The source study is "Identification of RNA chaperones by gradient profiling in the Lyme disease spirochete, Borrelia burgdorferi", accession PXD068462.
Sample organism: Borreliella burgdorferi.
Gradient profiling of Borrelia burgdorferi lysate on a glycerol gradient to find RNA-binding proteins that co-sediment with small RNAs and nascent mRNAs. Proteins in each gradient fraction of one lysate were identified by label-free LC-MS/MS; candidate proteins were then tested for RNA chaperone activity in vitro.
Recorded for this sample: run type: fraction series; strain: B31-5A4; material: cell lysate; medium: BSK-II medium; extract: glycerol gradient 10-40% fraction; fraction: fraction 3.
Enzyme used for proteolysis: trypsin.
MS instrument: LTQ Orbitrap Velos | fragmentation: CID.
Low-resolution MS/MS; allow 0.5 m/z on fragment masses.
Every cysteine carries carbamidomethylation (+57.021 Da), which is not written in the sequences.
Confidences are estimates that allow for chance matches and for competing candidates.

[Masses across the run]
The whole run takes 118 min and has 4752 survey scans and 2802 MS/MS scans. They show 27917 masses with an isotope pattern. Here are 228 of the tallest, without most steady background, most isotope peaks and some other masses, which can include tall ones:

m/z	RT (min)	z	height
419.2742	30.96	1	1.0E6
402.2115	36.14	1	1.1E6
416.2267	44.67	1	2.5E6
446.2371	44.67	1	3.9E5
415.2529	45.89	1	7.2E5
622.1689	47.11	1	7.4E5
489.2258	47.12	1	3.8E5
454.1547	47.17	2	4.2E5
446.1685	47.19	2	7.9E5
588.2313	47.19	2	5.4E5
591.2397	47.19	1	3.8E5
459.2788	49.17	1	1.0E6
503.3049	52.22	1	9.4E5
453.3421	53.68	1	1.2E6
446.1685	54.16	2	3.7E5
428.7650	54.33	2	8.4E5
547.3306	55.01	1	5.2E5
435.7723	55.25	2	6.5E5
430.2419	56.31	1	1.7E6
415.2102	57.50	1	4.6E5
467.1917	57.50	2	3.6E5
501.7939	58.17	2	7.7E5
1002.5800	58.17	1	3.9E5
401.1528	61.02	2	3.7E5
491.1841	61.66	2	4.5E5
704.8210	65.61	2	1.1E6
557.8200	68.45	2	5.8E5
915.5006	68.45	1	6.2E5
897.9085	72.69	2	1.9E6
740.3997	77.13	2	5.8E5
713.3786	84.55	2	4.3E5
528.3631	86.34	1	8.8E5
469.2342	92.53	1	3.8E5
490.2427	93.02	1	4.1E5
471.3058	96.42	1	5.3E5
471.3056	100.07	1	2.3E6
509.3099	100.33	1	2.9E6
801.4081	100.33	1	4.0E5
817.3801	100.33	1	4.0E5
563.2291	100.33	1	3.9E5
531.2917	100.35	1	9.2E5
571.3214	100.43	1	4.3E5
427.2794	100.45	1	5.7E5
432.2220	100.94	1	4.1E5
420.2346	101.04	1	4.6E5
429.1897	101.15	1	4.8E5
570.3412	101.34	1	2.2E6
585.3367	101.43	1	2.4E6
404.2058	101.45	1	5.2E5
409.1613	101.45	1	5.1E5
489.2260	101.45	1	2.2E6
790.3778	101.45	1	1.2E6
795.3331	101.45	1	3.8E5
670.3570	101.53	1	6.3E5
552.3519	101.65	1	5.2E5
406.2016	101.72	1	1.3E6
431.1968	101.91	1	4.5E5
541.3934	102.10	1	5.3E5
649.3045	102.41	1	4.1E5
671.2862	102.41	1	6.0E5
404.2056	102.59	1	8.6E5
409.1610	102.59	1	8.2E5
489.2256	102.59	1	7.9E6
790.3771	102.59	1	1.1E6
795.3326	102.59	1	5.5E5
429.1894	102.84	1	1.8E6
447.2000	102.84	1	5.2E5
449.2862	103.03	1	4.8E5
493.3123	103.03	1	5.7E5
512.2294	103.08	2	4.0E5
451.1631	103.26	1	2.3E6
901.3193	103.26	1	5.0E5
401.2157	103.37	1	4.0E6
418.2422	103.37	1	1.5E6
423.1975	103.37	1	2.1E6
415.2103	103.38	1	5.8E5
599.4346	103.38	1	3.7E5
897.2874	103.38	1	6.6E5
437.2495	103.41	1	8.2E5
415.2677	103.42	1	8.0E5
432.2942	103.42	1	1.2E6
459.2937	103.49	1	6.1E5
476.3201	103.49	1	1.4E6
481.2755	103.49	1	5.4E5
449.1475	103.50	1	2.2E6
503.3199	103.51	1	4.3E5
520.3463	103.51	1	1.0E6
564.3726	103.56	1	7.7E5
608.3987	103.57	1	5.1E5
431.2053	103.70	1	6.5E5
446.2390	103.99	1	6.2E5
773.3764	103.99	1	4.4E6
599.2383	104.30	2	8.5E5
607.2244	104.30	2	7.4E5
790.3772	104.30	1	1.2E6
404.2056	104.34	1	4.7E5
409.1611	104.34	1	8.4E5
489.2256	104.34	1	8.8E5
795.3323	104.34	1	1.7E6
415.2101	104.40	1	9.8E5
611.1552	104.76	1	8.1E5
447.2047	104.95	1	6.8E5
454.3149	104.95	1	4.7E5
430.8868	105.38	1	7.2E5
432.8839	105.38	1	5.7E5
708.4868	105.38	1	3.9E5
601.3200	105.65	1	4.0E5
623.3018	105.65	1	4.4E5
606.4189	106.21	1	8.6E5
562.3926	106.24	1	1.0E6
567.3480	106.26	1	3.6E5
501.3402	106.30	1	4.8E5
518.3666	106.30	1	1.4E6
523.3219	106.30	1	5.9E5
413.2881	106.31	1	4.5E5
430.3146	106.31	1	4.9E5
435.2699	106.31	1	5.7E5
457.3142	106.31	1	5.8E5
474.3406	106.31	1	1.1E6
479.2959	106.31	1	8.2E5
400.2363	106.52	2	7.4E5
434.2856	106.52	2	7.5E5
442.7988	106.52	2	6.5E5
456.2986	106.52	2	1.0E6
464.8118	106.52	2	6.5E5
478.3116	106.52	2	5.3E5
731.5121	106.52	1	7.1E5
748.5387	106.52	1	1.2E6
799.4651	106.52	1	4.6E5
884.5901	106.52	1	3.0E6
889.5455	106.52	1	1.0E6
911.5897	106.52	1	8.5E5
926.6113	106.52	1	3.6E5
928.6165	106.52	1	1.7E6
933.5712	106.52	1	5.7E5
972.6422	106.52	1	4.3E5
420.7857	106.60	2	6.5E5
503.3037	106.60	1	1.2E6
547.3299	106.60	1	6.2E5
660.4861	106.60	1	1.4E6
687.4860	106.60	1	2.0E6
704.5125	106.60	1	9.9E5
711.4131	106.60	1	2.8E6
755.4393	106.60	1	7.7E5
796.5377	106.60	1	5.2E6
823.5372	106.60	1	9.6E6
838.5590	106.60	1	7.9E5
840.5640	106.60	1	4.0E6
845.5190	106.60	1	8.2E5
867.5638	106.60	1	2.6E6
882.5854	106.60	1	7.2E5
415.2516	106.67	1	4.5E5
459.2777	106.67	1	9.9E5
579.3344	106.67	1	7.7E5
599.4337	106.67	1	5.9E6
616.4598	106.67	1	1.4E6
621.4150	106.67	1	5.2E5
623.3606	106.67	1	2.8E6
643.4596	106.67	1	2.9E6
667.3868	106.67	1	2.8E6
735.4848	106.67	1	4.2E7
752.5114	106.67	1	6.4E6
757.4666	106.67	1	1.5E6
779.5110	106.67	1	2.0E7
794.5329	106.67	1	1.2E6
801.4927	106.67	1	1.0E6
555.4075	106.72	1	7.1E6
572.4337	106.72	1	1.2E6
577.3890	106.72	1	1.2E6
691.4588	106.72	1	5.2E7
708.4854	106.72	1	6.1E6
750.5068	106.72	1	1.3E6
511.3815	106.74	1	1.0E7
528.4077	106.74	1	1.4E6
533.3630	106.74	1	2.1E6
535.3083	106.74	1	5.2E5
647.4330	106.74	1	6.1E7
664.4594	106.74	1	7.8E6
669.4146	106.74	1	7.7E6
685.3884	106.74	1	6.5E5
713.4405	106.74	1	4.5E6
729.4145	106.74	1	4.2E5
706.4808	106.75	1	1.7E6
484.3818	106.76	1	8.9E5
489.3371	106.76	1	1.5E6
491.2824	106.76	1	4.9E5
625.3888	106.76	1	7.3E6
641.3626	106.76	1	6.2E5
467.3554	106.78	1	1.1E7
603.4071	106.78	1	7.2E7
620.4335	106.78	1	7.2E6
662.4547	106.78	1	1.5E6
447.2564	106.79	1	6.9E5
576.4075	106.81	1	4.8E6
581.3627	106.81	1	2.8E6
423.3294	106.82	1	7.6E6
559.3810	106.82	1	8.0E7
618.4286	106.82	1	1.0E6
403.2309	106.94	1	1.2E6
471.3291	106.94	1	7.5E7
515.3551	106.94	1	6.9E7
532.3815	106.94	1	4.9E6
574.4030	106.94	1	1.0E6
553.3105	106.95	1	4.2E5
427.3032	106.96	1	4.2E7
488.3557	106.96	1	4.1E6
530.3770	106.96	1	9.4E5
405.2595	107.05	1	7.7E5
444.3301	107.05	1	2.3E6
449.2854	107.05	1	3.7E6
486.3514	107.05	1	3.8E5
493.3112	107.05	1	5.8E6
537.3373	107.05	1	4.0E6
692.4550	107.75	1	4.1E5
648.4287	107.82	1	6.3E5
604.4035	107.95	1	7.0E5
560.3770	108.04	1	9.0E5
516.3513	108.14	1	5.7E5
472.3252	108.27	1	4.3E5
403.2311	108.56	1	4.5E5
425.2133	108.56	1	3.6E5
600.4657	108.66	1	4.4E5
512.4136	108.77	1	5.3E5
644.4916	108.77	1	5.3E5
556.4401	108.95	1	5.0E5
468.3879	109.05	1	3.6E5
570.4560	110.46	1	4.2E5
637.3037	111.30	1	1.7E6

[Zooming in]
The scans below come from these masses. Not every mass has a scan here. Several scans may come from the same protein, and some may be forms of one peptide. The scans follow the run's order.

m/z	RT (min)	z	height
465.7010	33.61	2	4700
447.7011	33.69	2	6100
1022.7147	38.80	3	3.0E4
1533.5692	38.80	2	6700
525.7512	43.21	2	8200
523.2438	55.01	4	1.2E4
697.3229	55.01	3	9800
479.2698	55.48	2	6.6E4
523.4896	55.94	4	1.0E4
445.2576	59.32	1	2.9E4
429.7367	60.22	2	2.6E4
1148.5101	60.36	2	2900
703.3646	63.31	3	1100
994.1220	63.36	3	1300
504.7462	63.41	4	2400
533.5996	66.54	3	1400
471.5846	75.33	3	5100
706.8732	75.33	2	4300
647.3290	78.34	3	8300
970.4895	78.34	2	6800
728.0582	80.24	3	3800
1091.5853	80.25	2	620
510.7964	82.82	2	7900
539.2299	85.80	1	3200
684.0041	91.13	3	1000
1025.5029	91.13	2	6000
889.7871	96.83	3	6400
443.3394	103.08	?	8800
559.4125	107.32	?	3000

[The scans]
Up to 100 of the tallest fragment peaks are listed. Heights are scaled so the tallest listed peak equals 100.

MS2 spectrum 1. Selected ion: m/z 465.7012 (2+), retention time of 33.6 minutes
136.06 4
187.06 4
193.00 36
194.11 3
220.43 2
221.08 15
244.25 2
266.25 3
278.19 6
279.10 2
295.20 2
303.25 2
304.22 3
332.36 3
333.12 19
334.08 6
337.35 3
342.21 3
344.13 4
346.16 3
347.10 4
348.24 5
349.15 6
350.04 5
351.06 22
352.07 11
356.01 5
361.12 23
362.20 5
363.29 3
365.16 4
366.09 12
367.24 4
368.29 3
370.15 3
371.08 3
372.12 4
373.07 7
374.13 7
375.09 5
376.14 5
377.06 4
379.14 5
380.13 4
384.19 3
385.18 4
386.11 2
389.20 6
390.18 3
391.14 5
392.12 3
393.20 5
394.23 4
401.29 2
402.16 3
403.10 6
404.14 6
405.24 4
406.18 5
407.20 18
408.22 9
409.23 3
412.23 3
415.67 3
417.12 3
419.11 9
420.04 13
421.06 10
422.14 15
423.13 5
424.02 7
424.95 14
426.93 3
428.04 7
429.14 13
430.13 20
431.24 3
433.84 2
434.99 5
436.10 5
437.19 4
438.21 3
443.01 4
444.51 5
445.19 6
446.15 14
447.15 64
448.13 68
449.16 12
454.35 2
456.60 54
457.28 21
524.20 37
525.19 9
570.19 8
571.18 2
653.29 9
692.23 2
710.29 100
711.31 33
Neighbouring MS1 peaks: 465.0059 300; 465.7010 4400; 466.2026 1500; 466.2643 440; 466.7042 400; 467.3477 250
Assignments: Imm-Y 136.06 | a2 193.00 | b2 221.08 | b3 278.19 | y2 304.22 | y3-NH3 344.13 | y3 361.12 | y3 M+1 362.20 | b4 407.20 | parent-H2O^2 456.60 | y4 524.20 | y4 M+1 525.19 | b5 570.19 | b5 M+1 571.18 | y5 653.29 | y6 710.29 | y6 M+1 711.31
ID: GYGEYGER
Reliability: very strong, 99%

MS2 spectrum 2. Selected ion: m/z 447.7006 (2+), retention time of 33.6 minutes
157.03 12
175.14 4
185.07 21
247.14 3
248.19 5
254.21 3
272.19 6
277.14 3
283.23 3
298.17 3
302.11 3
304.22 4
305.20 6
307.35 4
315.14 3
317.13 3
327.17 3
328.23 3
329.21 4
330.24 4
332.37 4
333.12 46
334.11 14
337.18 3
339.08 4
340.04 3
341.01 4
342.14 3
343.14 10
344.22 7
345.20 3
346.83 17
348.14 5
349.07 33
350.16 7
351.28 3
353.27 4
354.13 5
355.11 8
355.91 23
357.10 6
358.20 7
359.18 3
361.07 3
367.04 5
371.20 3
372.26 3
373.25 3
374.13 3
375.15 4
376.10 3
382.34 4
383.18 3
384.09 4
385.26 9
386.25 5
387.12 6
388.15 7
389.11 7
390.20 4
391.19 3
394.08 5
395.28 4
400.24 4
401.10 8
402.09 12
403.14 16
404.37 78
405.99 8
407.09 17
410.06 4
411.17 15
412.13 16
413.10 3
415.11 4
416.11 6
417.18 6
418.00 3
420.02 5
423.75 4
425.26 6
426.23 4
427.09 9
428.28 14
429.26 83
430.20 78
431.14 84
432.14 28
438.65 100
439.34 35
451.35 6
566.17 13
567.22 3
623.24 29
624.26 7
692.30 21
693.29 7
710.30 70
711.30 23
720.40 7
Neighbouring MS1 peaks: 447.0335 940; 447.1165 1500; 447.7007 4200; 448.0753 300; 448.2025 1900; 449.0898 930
Assignments: a2 or y1-H2O 157.03 | y1 175.14 | b2 185.07 | b3 272.19 | y2 304.22 | b4 329.21 | y6^2 355.91 | y7^2 404.37 | parent-H2O^2 438.65 | y3 451.35 | y4 566.17 | y4 M+1 567.22 | y5 623.24 | y5 M+1 624.26 | y6-H2O or a7 692.30 | y6 710.30 | y6 M+1 711.30 | b7 720.40
ID: SPSGDFER
Reliability: very strong, 99%

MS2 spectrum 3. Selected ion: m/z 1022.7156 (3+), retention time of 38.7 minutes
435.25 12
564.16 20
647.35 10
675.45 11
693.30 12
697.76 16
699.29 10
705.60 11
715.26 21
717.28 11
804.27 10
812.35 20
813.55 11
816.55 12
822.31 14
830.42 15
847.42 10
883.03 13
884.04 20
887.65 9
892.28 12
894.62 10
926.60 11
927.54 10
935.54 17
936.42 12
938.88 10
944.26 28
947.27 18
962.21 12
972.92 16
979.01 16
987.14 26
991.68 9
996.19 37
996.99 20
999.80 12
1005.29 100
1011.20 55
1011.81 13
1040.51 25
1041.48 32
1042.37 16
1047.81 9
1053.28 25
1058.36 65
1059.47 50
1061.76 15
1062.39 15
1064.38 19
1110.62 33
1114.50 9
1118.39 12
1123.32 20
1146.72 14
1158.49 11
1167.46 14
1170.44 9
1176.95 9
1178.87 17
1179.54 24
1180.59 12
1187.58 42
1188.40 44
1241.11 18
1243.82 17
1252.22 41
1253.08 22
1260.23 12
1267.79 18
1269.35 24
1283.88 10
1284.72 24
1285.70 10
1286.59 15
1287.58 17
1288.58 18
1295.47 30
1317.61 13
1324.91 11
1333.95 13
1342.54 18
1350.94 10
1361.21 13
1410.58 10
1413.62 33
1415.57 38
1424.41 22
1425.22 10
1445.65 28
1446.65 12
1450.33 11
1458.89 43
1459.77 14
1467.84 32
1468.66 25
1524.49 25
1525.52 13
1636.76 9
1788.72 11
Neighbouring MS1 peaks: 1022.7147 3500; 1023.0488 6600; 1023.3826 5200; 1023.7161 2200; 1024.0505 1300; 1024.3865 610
Assignments: y5 564.16 | y6 693.30 | b7 715.26 | y7-H2O 804.27 | b8-H2O 812.35 | y7 822.31 | b8 830.42 | b17-H2O^2 935.54 | b9 or b17^2 944.26 | b10-H2O 1040.51 | b10-NH3 1041.48 | b10-NH3 M+1 1042.37 | b10 1058.36 | b10 M+1 1059.47 | y9 1064.38 | y10 1179.54 | y10 M+1 1180.59 | b21^2 1187.58 | b22^2 1252.22 | b12 1284.72 | b12 M+1 1285.70 | b23^2 1295.47 | b13 1413.62 | b26-H2O^2 1458.89 | b26^2 1467.84 | y13 1524.49 | y13 M+1 1525.52
ID: ASIEENADNNPEEEDDDDQNEESEQSN
Reliability: very strong, 99%

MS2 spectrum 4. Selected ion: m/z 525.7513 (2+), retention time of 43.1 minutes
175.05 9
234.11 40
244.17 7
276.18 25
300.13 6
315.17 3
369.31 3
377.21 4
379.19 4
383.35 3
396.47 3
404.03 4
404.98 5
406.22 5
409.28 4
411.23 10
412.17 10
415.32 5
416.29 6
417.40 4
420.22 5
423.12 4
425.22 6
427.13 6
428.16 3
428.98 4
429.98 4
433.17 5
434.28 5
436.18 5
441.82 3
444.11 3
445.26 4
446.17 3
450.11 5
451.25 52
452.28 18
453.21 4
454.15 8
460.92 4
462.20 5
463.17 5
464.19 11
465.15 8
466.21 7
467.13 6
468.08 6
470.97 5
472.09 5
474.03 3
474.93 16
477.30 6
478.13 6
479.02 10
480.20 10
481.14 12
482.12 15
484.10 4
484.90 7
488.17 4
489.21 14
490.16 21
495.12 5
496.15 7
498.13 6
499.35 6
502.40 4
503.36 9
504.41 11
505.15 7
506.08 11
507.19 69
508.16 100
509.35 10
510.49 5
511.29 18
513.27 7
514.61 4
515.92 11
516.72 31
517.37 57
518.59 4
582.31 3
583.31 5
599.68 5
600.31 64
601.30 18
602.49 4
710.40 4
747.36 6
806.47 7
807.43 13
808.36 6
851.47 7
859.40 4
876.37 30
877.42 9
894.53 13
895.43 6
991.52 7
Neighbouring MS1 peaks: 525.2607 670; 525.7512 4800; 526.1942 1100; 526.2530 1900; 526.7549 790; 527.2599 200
Compared with scan 2, this peptide measures about 156.10 Da heavier. The peaks in common include that scan's y1, y3 and y6. Shifted by that mass: that scan's b7 to 876.37 (b8 here).
Assignments: y1 175.05 | b2 244.17 | b4-NH3 411.23 | y3 451.25 | y3 M+1 452.28 | parent-H2O^2 516.72 | b6-H2O 582.31 | b6-NH3 583.31 | b6 600.31 | b6 M+1 601.30 | y6 710.40 | b7 747.36 | y7 807.43 | y7 M+1 808.36 | b8-NH3 859.40 | b8 876.37 | y8 894.53 | y8 M+1 895.43
ID: RSPSGDFER
Reliability: very strong, 99%

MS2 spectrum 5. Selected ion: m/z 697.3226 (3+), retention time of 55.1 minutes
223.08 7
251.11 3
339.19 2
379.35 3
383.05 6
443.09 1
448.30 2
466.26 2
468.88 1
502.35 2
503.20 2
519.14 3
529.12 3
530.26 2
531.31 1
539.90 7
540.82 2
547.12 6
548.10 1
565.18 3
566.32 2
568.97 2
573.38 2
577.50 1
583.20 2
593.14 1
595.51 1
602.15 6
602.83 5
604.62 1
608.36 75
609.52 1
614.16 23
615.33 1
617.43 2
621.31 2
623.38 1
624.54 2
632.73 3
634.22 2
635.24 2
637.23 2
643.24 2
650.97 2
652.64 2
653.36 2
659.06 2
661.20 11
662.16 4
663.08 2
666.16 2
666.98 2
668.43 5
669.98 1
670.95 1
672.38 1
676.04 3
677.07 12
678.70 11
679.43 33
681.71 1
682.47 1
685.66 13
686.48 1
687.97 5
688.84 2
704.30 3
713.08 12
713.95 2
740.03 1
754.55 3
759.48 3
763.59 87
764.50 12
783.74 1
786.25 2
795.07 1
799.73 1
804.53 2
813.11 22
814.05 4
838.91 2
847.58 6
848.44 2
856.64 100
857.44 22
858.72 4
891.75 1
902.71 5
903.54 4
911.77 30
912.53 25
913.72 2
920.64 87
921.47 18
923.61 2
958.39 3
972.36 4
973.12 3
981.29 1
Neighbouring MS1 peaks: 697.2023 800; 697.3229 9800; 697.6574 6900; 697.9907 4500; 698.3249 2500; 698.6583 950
Assignments: a2 223.08 | b2 251.11 | b5 565.18 | y16^3 614.16 | y6-NH3 653.36 | y12^2 713.08 | y13^2 763.59 | y14^2 813.11 | y15^2 856.64 | y16^2 920.64
ID: SYQSVTCQVTHEGHTVEK
Reliability: very strong, 99%

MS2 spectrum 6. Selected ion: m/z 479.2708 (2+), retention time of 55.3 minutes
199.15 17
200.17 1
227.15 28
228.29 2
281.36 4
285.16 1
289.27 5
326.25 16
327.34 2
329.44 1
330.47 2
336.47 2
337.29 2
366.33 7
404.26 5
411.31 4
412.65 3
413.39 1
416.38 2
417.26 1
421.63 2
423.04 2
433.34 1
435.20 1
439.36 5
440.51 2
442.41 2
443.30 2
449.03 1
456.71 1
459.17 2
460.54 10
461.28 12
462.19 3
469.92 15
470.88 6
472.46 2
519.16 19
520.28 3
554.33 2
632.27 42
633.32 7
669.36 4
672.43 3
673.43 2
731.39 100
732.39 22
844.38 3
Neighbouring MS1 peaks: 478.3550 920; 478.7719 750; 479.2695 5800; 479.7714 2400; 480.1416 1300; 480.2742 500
Assignments: a2 199.15 | b2 227.15 | y2 289.27 | b3 326.25 | y6^2 366.33 | y3 404.26 | a4 411.31 | b4 439.36 | b4 M+1 440.51 | y4 519.16 | y4 M+1 520.28 | b5 554.33 | y5 632.27 | y5 M+1 633.32 | b6 669.36 | y6 731.39 | y6 M+1 732.39 | y7 844.38
ID: ILVIDDNR
Reliability: very strong, 99%

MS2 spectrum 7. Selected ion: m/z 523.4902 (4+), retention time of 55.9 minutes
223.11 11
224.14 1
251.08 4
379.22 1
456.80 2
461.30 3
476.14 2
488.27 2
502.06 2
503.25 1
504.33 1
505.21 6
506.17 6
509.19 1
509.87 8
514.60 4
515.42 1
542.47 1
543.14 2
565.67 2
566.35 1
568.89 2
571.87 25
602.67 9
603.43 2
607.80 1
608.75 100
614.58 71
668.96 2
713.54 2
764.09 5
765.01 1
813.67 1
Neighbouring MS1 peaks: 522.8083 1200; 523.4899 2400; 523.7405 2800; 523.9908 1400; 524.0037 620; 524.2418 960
Compared with scan 5, this peptide measures about 0.99 Da heavier. Shared peaks include scan 5's b2, y12^2 and y16^3.
Assignments: a2 223.11 | b2 251.08 | y13^3 509.87 | y15^3 571.87 | y16^3 614.58 | y17^3 668.96 | y12^2 713.54 | y13^2 764.09
ID: SYQSVTCQ(+0.98)VTHEGHTVEK
Reliability: strong, 85%
Other possibilities: SYQ(+0.98)SVTCQVTHEGHTVEK - very weak, 5%
Localization is not certain.

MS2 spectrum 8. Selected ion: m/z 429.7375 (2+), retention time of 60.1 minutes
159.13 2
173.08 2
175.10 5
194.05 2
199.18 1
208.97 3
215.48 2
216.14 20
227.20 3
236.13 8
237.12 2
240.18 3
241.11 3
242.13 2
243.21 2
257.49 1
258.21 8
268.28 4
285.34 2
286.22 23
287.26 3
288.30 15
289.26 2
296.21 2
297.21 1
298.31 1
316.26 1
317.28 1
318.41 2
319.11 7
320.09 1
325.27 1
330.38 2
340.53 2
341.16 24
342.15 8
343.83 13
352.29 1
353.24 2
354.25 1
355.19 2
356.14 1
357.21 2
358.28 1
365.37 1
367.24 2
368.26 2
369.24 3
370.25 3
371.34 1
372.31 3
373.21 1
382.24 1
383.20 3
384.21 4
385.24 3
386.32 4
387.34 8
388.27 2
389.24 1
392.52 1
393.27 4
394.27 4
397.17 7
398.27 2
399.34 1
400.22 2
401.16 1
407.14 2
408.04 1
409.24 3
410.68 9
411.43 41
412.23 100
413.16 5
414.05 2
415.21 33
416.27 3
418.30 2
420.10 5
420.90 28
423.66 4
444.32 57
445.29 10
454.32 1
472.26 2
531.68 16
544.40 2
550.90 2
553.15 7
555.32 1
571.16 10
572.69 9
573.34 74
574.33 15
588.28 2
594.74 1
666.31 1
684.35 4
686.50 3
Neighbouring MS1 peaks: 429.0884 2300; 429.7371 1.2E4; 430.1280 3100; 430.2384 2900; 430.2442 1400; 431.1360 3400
Assignments: y1 175.10 | a3 258.21 | b3 286.22 | y2 288.30 | y6^2 343.83 | y3 387.34 | y3 M+1 388.27 | b4-H2O 397.17 | b4-H2O M+1 398.27 | b4 415.21 | b4 M+1 416.27 | parent-H2O^2 420.90 | y4 444.32 | y4 M+1 445.29 | b6 571.16 | y5 573.34 | y5 M+1 574.33 | b7 684.35 | y6 686.50
ID: DGLEGVLR
Reliability: very strong, 99%

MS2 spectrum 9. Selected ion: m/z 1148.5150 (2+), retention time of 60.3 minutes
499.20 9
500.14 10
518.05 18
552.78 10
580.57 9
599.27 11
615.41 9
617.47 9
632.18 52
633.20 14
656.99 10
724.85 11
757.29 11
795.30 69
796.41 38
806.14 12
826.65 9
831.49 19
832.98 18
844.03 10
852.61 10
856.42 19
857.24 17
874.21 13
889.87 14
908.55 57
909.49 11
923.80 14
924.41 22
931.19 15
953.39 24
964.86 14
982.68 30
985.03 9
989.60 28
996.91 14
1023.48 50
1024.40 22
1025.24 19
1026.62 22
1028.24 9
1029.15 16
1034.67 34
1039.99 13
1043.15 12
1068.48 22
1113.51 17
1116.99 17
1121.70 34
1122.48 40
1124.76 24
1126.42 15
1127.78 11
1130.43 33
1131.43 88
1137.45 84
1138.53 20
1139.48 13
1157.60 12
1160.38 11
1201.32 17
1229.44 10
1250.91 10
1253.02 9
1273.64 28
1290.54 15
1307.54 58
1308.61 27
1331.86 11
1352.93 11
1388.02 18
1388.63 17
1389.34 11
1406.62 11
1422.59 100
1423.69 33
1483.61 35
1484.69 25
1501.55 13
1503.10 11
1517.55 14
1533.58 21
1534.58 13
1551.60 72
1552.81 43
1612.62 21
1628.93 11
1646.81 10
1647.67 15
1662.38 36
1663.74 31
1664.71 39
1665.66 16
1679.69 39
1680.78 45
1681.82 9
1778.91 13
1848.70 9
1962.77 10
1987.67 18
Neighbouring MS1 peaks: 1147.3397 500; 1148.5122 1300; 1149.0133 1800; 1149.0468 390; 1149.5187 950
Assignments: b5-H2O 500.14 | b5 or y4 518.05 | b6-H2O 599.27 | y5 632.18 | y5 M+1 633.20 | y6 795.30 | y6 M+1 796.41 | b8 874.21 | y15^2 889.87 | y7 908.55 | y7 M+1 909.49 | y8 1023.48 | y8 M+1 1024.40 | y18^2 1034.67 | y9 1137.45 | y9 M+1 1138.53 | b12 1273.64 | y11-NH3 1290.54 | y11 1307.54 | y11 M+1 1308.61 | b13 1388.63 | y12 1422.59 | y12 M+1 1423.69 | b14-H2O 1483.61 | b14-H2O M+1 1484.69 | b14 1501.55 | y13 1551.60 | b15-NH3 1647.67 | b15 1664.71 | b15 M+1 1665.66 | y14 1679.69 | y14 M+1 1680.78 | y17-H2O 1962.77
ID: EVSDSVQEDGLNDLYNNQEK
Reliability: very strong, 99%

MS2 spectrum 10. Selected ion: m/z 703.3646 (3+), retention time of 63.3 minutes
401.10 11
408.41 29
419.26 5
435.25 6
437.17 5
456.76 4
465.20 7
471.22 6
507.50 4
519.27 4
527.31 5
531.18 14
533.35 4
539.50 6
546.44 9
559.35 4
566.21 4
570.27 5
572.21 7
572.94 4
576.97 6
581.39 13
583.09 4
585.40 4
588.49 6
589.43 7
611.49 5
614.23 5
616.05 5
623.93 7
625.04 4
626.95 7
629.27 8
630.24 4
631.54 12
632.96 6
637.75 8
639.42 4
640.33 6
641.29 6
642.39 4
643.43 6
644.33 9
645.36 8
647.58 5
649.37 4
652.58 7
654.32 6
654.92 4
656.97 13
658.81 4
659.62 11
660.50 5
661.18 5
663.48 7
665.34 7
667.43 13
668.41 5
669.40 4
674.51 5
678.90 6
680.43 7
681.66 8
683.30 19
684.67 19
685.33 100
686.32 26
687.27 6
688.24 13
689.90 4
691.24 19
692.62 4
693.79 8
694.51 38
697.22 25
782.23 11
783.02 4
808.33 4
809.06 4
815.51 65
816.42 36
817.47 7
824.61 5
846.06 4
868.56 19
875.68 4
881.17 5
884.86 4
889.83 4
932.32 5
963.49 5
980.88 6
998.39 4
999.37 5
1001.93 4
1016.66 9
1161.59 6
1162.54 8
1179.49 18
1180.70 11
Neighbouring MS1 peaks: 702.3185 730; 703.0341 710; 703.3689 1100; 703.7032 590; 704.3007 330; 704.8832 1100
Assignments: none
ID: no confident match

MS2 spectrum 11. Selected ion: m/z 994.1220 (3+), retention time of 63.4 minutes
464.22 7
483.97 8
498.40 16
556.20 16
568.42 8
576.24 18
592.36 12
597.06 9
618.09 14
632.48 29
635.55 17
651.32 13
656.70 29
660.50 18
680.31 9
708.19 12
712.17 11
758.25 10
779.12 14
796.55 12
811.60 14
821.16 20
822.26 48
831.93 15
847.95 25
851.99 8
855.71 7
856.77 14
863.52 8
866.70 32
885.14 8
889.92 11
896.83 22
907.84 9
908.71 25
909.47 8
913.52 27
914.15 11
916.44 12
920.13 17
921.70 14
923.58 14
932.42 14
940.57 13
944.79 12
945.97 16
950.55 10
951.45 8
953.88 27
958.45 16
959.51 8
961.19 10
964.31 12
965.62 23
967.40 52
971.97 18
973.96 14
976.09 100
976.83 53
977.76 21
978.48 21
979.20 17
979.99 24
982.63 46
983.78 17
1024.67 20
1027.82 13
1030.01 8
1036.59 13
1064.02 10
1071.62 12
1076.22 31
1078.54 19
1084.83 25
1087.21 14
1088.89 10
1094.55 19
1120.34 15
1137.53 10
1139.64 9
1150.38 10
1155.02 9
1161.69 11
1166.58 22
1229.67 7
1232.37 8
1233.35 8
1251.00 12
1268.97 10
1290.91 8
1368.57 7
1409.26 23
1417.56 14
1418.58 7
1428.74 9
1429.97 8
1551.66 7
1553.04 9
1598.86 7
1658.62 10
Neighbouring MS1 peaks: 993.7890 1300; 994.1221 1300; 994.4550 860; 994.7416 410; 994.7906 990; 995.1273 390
Assignments: b5 556.20 | y5 632.48 | y15^2 889.92 | b18^2 979.20 | b19^2 1036.59 | y9 1137.53 | b13 1428.74 | y13 1551.66
ID: NNNNVKEVSDSVQEDGLNDLYNNQEK with an M+1 precursor
Reliability: weak, 50%

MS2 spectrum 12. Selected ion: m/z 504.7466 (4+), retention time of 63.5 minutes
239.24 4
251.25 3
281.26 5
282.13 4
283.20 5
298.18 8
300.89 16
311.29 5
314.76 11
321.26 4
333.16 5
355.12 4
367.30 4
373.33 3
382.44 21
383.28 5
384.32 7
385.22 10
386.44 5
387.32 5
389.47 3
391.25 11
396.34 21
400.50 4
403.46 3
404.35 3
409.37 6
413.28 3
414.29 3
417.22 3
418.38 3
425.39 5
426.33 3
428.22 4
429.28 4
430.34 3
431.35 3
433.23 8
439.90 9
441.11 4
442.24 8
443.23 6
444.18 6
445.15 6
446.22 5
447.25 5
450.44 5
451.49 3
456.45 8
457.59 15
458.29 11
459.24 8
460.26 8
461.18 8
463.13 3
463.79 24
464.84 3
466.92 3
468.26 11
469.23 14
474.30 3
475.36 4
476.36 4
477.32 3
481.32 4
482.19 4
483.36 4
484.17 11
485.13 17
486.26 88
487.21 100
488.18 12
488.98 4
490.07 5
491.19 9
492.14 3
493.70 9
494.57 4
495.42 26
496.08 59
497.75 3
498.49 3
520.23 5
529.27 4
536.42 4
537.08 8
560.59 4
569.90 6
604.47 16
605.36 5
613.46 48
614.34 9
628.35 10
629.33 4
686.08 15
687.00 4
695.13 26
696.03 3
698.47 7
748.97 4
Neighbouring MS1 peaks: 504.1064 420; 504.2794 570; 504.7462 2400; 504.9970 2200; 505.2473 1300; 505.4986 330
Assignments: b6^2 314.76 | y3 391.25 | b7^2 396.34 | b8^2 439.90 | y11^3 463.79 | b9-H2O^2 495.42 | y4 520.23 | b5 529.27 | y10^2 613.46 | b6 628.35 | b6 M+1 629.33 | y11^2 695.13
ID: GERGEVYSEKLFTESER
Reliability: very strong, 99%

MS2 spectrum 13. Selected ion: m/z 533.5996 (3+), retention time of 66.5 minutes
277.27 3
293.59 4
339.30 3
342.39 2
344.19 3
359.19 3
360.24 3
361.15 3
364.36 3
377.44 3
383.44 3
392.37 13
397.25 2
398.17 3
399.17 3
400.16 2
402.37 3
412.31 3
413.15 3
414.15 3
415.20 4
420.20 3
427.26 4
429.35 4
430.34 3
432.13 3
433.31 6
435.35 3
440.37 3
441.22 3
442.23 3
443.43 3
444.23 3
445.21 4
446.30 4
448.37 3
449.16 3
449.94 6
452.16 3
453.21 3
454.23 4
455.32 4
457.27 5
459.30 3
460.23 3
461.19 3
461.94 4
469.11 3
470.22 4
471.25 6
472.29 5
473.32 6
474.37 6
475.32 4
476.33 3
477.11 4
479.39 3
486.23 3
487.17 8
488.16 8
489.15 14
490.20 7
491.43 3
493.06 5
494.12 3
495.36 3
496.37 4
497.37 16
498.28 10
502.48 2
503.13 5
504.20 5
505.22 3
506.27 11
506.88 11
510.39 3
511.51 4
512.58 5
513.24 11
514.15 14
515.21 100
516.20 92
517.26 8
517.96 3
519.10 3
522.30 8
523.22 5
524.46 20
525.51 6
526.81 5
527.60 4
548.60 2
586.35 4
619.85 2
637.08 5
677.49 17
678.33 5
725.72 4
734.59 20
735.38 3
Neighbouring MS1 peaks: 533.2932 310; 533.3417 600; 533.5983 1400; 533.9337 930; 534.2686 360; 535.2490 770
Assignments: b3 361.15 | y7^2 392.37 | y9-H2O^2 497.37 | y9^2 506.27 | y12^2 677.49 | y13^2 734.59
ID: MNDNIIDVHSALEK
Reliability: strong, 90%

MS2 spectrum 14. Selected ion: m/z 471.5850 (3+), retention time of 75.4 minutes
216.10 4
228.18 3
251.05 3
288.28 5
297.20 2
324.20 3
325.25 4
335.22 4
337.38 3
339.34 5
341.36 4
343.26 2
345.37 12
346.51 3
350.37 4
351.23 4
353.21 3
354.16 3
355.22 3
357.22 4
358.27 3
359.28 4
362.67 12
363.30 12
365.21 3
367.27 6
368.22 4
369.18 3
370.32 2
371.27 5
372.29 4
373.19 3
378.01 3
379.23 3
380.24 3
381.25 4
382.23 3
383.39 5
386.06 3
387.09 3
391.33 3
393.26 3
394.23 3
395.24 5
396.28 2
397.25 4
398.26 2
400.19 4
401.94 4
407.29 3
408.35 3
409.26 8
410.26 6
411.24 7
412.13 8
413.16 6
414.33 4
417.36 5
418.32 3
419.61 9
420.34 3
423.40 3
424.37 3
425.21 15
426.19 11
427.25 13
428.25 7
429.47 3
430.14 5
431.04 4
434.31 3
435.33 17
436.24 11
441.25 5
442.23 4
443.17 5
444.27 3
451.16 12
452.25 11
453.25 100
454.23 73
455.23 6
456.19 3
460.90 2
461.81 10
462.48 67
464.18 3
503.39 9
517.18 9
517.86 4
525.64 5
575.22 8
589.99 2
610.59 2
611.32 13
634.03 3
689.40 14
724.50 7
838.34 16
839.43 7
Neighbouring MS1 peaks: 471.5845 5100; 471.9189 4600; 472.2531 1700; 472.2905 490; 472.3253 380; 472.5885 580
Assignments: y6^2 345.37 | b6^2 362.67 | y3 363.30 | b7^2 419.61 | y4 462.48 | b4 464.18 | b5 611.32 | y6 689.40 | b7 838.34 | b7 M+1 839.43
ID: KGDYFLNIVESK
Reliability: very strong, 99%

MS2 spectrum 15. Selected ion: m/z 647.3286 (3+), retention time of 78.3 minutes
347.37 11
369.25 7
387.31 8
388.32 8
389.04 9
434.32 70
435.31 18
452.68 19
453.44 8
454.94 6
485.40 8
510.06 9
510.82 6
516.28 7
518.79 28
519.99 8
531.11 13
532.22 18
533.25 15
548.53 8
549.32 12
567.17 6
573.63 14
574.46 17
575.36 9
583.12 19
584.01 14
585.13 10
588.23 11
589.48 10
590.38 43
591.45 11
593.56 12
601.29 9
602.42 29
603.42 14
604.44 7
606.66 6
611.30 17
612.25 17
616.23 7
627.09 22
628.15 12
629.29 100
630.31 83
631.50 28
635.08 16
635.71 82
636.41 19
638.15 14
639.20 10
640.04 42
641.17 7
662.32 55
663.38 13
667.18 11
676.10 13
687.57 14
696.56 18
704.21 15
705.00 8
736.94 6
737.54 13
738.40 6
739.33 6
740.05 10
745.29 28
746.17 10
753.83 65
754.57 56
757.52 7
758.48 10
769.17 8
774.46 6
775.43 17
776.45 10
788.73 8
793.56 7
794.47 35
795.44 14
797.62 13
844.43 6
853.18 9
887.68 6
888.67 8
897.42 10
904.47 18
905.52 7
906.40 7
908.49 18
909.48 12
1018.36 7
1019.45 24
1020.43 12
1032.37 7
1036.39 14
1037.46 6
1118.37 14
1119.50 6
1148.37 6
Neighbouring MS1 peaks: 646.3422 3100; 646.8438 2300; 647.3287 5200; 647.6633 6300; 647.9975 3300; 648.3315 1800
Assignments: y3 347.37 | y4 434.32 | y4 M+1 435.31 | y9^2 454.94 | y5-NH3 516.28 | y10^2 518.79 | b5 549.32 | y6 590.38 | y6 M+1 591.45 | b11^2 602.42 | y12^2 640.04 | b6 662.32 | b6 M+1 663.38 | b12^2 676.10 | y13^2 696.56 | y7 737.54 | y7 M+1 738.40 | b14^2 753.83 | b7-H2O 757.52 | b7-NH3 758.48 | b7 775.43 | y8 794.47 | y8 M+1 795.44 | b15^2 797.62 | b8 904.47 | b8 M+1 905.52 | y17^2 906.40 | y9 908.49 | y9 M+1 909.48
ID: QSVAYILEQNGFGVSEAK
Reliability: very strong, 99%

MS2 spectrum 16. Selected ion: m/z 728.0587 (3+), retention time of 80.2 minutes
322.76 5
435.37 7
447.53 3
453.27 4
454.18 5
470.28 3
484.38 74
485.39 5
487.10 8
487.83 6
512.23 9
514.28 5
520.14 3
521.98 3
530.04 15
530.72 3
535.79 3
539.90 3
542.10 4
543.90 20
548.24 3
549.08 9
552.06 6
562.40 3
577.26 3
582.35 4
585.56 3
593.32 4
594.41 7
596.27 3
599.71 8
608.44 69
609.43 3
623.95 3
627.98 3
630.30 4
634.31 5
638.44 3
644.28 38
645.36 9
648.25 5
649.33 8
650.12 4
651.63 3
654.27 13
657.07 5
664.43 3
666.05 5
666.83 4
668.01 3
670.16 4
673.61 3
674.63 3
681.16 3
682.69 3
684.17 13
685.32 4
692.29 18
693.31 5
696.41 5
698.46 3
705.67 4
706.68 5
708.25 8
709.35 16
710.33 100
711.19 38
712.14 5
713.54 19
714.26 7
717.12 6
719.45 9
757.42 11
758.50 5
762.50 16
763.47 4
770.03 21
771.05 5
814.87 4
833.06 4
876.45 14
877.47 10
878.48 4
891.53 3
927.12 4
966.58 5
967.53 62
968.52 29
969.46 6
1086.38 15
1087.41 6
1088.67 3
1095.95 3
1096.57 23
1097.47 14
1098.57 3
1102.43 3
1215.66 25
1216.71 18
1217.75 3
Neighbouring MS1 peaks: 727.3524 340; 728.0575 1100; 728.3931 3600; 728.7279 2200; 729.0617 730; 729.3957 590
Assignments: y9^2 484.38 | b9^2 543.90 | y10^2 549.08 | b10^2 608.44 | y6 644.28 | y6 M+1 645.36 | b5 649.33 | y12^2 654.27 | b12^2 713.54 | y7 757.42 | y7 M+1 758.50 | b6 762.50 | b6 M+1 763.47 | b13^2 770.03 | b7 876.45 | y9 967.53 | y9 M+1 968.52 | y10 1096.57 | y10 M+1 1097.47 | b10 1215.66 | b10 M+1 1216.71
ID: KYEDLINPIEPIIPSESPK
Reliability: very strong, 99%

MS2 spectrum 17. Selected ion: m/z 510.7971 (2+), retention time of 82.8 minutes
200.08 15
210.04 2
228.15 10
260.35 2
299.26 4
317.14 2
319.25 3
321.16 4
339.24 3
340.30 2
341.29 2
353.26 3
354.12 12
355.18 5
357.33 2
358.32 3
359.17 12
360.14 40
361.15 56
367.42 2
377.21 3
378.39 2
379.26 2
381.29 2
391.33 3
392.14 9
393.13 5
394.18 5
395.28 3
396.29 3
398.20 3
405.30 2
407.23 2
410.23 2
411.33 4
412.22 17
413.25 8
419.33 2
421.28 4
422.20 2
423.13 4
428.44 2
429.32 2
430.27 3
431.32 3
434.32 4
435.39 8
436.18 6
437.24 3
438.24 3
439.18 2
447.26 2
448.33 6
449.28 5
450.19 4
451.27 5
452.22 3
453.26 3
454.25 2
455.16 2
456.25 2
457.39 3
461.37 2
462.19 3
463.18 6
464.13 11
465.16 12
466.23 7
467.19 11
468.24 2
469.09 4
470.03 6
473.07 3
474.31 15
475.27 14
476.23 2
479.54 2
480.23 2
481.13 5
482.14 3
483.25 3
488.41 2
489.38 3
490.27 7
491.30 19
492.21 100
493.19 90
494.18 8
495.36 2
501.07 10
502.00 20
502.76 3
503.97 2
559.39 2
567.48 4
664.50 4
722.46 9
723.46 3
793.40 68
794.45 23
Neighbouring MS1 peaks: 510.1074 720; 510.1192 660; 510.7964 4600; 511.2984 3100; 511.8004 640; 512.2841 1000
Assignments: a2 200.08 | b2 228.15 | y2 260.35 | b3 299.26 | b4 462.19 | parent-H2O^2 502.00 | y4 559.39 | y5 722.46 | y5 M+1 723.46 | y6 793.40 | y6 M+1 794.45
ID: NIAYWLLK
Reliability: very weak, 25%

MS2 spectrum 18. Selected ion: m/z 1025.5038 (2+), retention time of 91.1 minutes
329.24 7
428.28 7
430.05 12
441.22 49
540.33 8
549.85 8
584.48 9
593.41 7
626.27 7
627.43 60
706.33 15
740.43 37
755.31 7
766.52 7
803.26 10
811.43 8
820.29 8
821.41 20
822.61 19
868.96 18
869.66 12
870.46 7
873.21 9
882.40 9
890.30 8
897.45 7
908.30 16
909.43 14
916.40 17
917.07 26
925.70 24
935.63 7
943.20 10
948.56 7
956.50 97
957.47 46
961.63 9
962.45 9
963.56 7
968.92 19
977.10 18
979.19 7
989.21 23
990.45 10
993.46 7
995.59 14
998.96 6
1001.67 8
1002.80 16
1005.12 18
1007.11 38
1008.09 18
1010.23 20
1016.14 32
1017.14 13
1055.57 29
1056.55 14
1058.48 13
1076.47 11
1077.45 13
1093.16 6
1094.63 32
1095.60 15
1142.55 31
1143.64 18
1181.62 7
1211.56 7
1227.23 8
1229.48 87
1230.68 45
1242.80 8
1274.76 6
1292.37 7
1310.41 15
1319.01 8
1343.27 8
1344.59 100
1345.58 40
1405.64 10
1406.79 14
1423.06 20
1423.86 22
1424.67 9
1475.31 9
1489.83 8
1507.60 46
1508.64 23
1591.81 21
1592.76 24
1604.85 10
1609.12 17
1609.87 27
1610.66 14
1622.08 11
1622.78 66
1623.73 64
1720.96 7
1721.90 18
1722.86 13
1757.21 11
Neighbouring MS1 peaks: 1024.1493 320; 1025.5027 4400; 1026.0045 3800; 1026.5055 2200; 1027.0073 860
Assignments: b3 329.24 | b4 428.28 | y3 441.22 | y4 540.33 | y5 627.43 | b6 706.33 | y6 740.43 | b7-H2O 803.26 | b7 821.41 | y7 869.66 | b8-H2O 890.30 | b8 908.30 | y16^2 925.70 | y8 956.50 | y8 M+1 957.47 | y17^2 968.92 | b9 995.59 | parent-H2O^2 1016.14 | y9 1055.57 | y9 M+1 1056.55 | b10-H2O 1076.47 | b10-NH3 1077.45 | b10 1094.63 | b10 M+1 1095.60 | y10 1142.55 | y10 M+1 1143.64 | b11 1181.62 | y11-H2O 1211.56 | y11 1229.48 | b12-H2O 1292.37 | b12 1310.41 | y12 1344.59 | y12 M+1 1345.58 | b13-H2O 1405.64 | y13-H2O 1489.83 | y13 1507.60 | y13 M+1 1508.64 | b15-H2O 1591.81 | b15-NH3 1592.76 | b15 1609.87 | y14 1622.78 | y14 M+1 1623.73 | y15 1721.90 | y15 M+1 1722.86
ID: ISQVDYDSSVSELSVFFK
Reliability: very strong, 99%

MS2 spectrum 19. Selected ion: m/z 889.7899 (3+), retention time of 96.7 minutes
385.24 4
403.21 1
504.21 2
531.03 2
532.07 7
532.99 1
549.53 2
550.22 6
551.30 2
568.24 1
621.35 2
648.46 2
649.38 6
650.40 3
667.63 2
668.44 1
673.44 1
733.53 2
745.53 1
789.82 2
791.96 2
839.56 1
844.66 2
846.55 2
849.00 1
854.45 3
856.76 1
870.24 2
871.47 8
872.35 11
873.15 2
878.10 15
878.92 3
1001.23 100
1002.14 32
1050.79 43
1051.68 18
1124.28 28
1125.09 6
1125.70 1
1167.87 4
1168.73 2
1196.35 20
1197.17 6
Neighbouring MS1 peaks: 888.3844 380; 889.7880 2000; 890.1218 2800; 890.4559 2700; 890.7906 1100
Assignments: b5-H2O 550.22 | b5-H2O M+1 551.30 | b6-H2O 649.38 | b6-H2O M+1 650.40 | y14^2 789.82 | y18^2 1001.23 | y19^2 1050.79 | y20^2 1124.28 | y21^2 1167.87 | y22^2 1196.35
ID: EFGSFVPILVLTTESEQSKVDEGR
Reliability: strong, 90%

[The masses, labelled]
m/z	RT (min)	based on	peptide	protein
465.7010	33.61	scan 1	GYGEYGER	bpuR
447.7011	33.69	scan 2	SPSGDFER	bpuR
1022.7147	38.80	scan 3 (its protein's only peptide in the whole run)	ASIEENADNNPEEEDDDDQNEESEQSN	49kb linear plasmid small 12kDa lipoprotein protein (Q44736) (rests on one peptide)
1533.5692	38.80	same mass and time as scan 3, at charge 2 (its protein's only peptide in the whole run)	ASIEENADNNPEEEDDDDQNEESEQSN	49kb linear plasmid small 12kDa lipoprotein protein (Q44736) (rests on one peptide)
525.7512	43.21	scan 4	RSPSGDFER	bpuR
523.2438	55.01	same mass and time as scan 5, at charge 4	SYQSVTCQVTHEGHTVEK	-
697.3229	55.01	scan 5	SYQSVTCQVTHEGHTVEK	-
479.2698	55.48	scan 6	ILVIDDNR	Chemotaxis response regulator (O51517)
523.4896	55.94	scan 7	SYQSVTCQ(+0.98)VTHEGHTVEK (site uncertain)	-
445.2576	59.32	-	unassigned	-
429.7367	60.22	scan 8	DGLEGVLR	Chemotaxis response regulator (O51517)
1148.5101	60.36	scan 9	EVSDSVQEDGLNDLYNNQEK	Lipoprotein, putative (O50805)
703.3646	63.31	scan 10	unassigned	-
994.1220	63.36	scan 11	NNNNVKEVSDSVQEDGLNDLYNNQEK with an M+1 precursor (uncertain)	Lipoprotein, putative (O50805), if the peptide is right
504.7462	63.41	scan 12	GERGEVYSEKLFTESER	bpuR
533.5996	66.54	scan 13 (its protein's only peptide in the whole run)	MNDNIIDVHSALEK	bosR (rests on one peptide)
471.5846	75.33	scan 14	KGDYFLNIVESK	bpuR
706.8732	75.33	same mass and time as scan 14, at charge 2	KGDYFLNIVESK	bpuR
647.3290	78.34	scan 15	QSVAYILEQNGFGVSEAK	Chemotaxis response regulator (O51517)
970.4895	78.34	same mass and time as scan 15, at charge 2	QSVAYILEQNGFGVSEAK	Chemotaxis response regulator (O51517)
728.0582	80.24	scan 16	KYEDLINPIEPIIPSESPK	Lipoprotein, putative (O50805)
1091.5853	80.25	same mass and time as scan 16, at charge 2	KYEDLINPIEPIIPSESPK	Lipoprotein, putative (O50805)
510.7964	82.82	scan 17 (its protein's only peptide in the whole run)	NIAYWLLK (only a guess)	Uncharacterized protein (O51110), if the peptide is right (rests on one peptide)
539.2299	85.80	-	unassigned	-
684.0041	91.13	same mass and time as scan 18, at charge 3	ISQVDYDSSVSELSVFFK	KTSC domain-containing protein (A0A0H3C1V9)
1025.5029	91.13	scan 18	ISQVDYDSSVSELSVFFK	KTSC domain-containing protein (A0A0H3C1V9)
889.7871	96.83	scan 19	EFGSFVPILVLTTESEQSKVDEGR	Chemotaxis response regulator (O51517)
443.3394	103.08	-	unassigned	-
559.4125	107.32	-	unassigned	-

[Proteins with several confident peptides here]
- Scans 1, 2, 4, 12 and 14: 5 peptides of Transcriptional/translational repressor BpuR (bpuR, O51076). These scans cover residues 2-18, 29-49 and 91-98 of its 122 residues.
- Scans 6, 8, 15 and 19: 4 peptides of Chemotaxis response regulator (BB_0570, O51517). These scans cover residues 5-12, 16-41 and 76-99 of its 124 residues.
- Scans 9 and 16: 2 peptides of Lipoprotein, putative (BB_K01, O50805). These scans cover residues 38-57 and 69-87 of its 297 residues. Scan 11 may belong here too.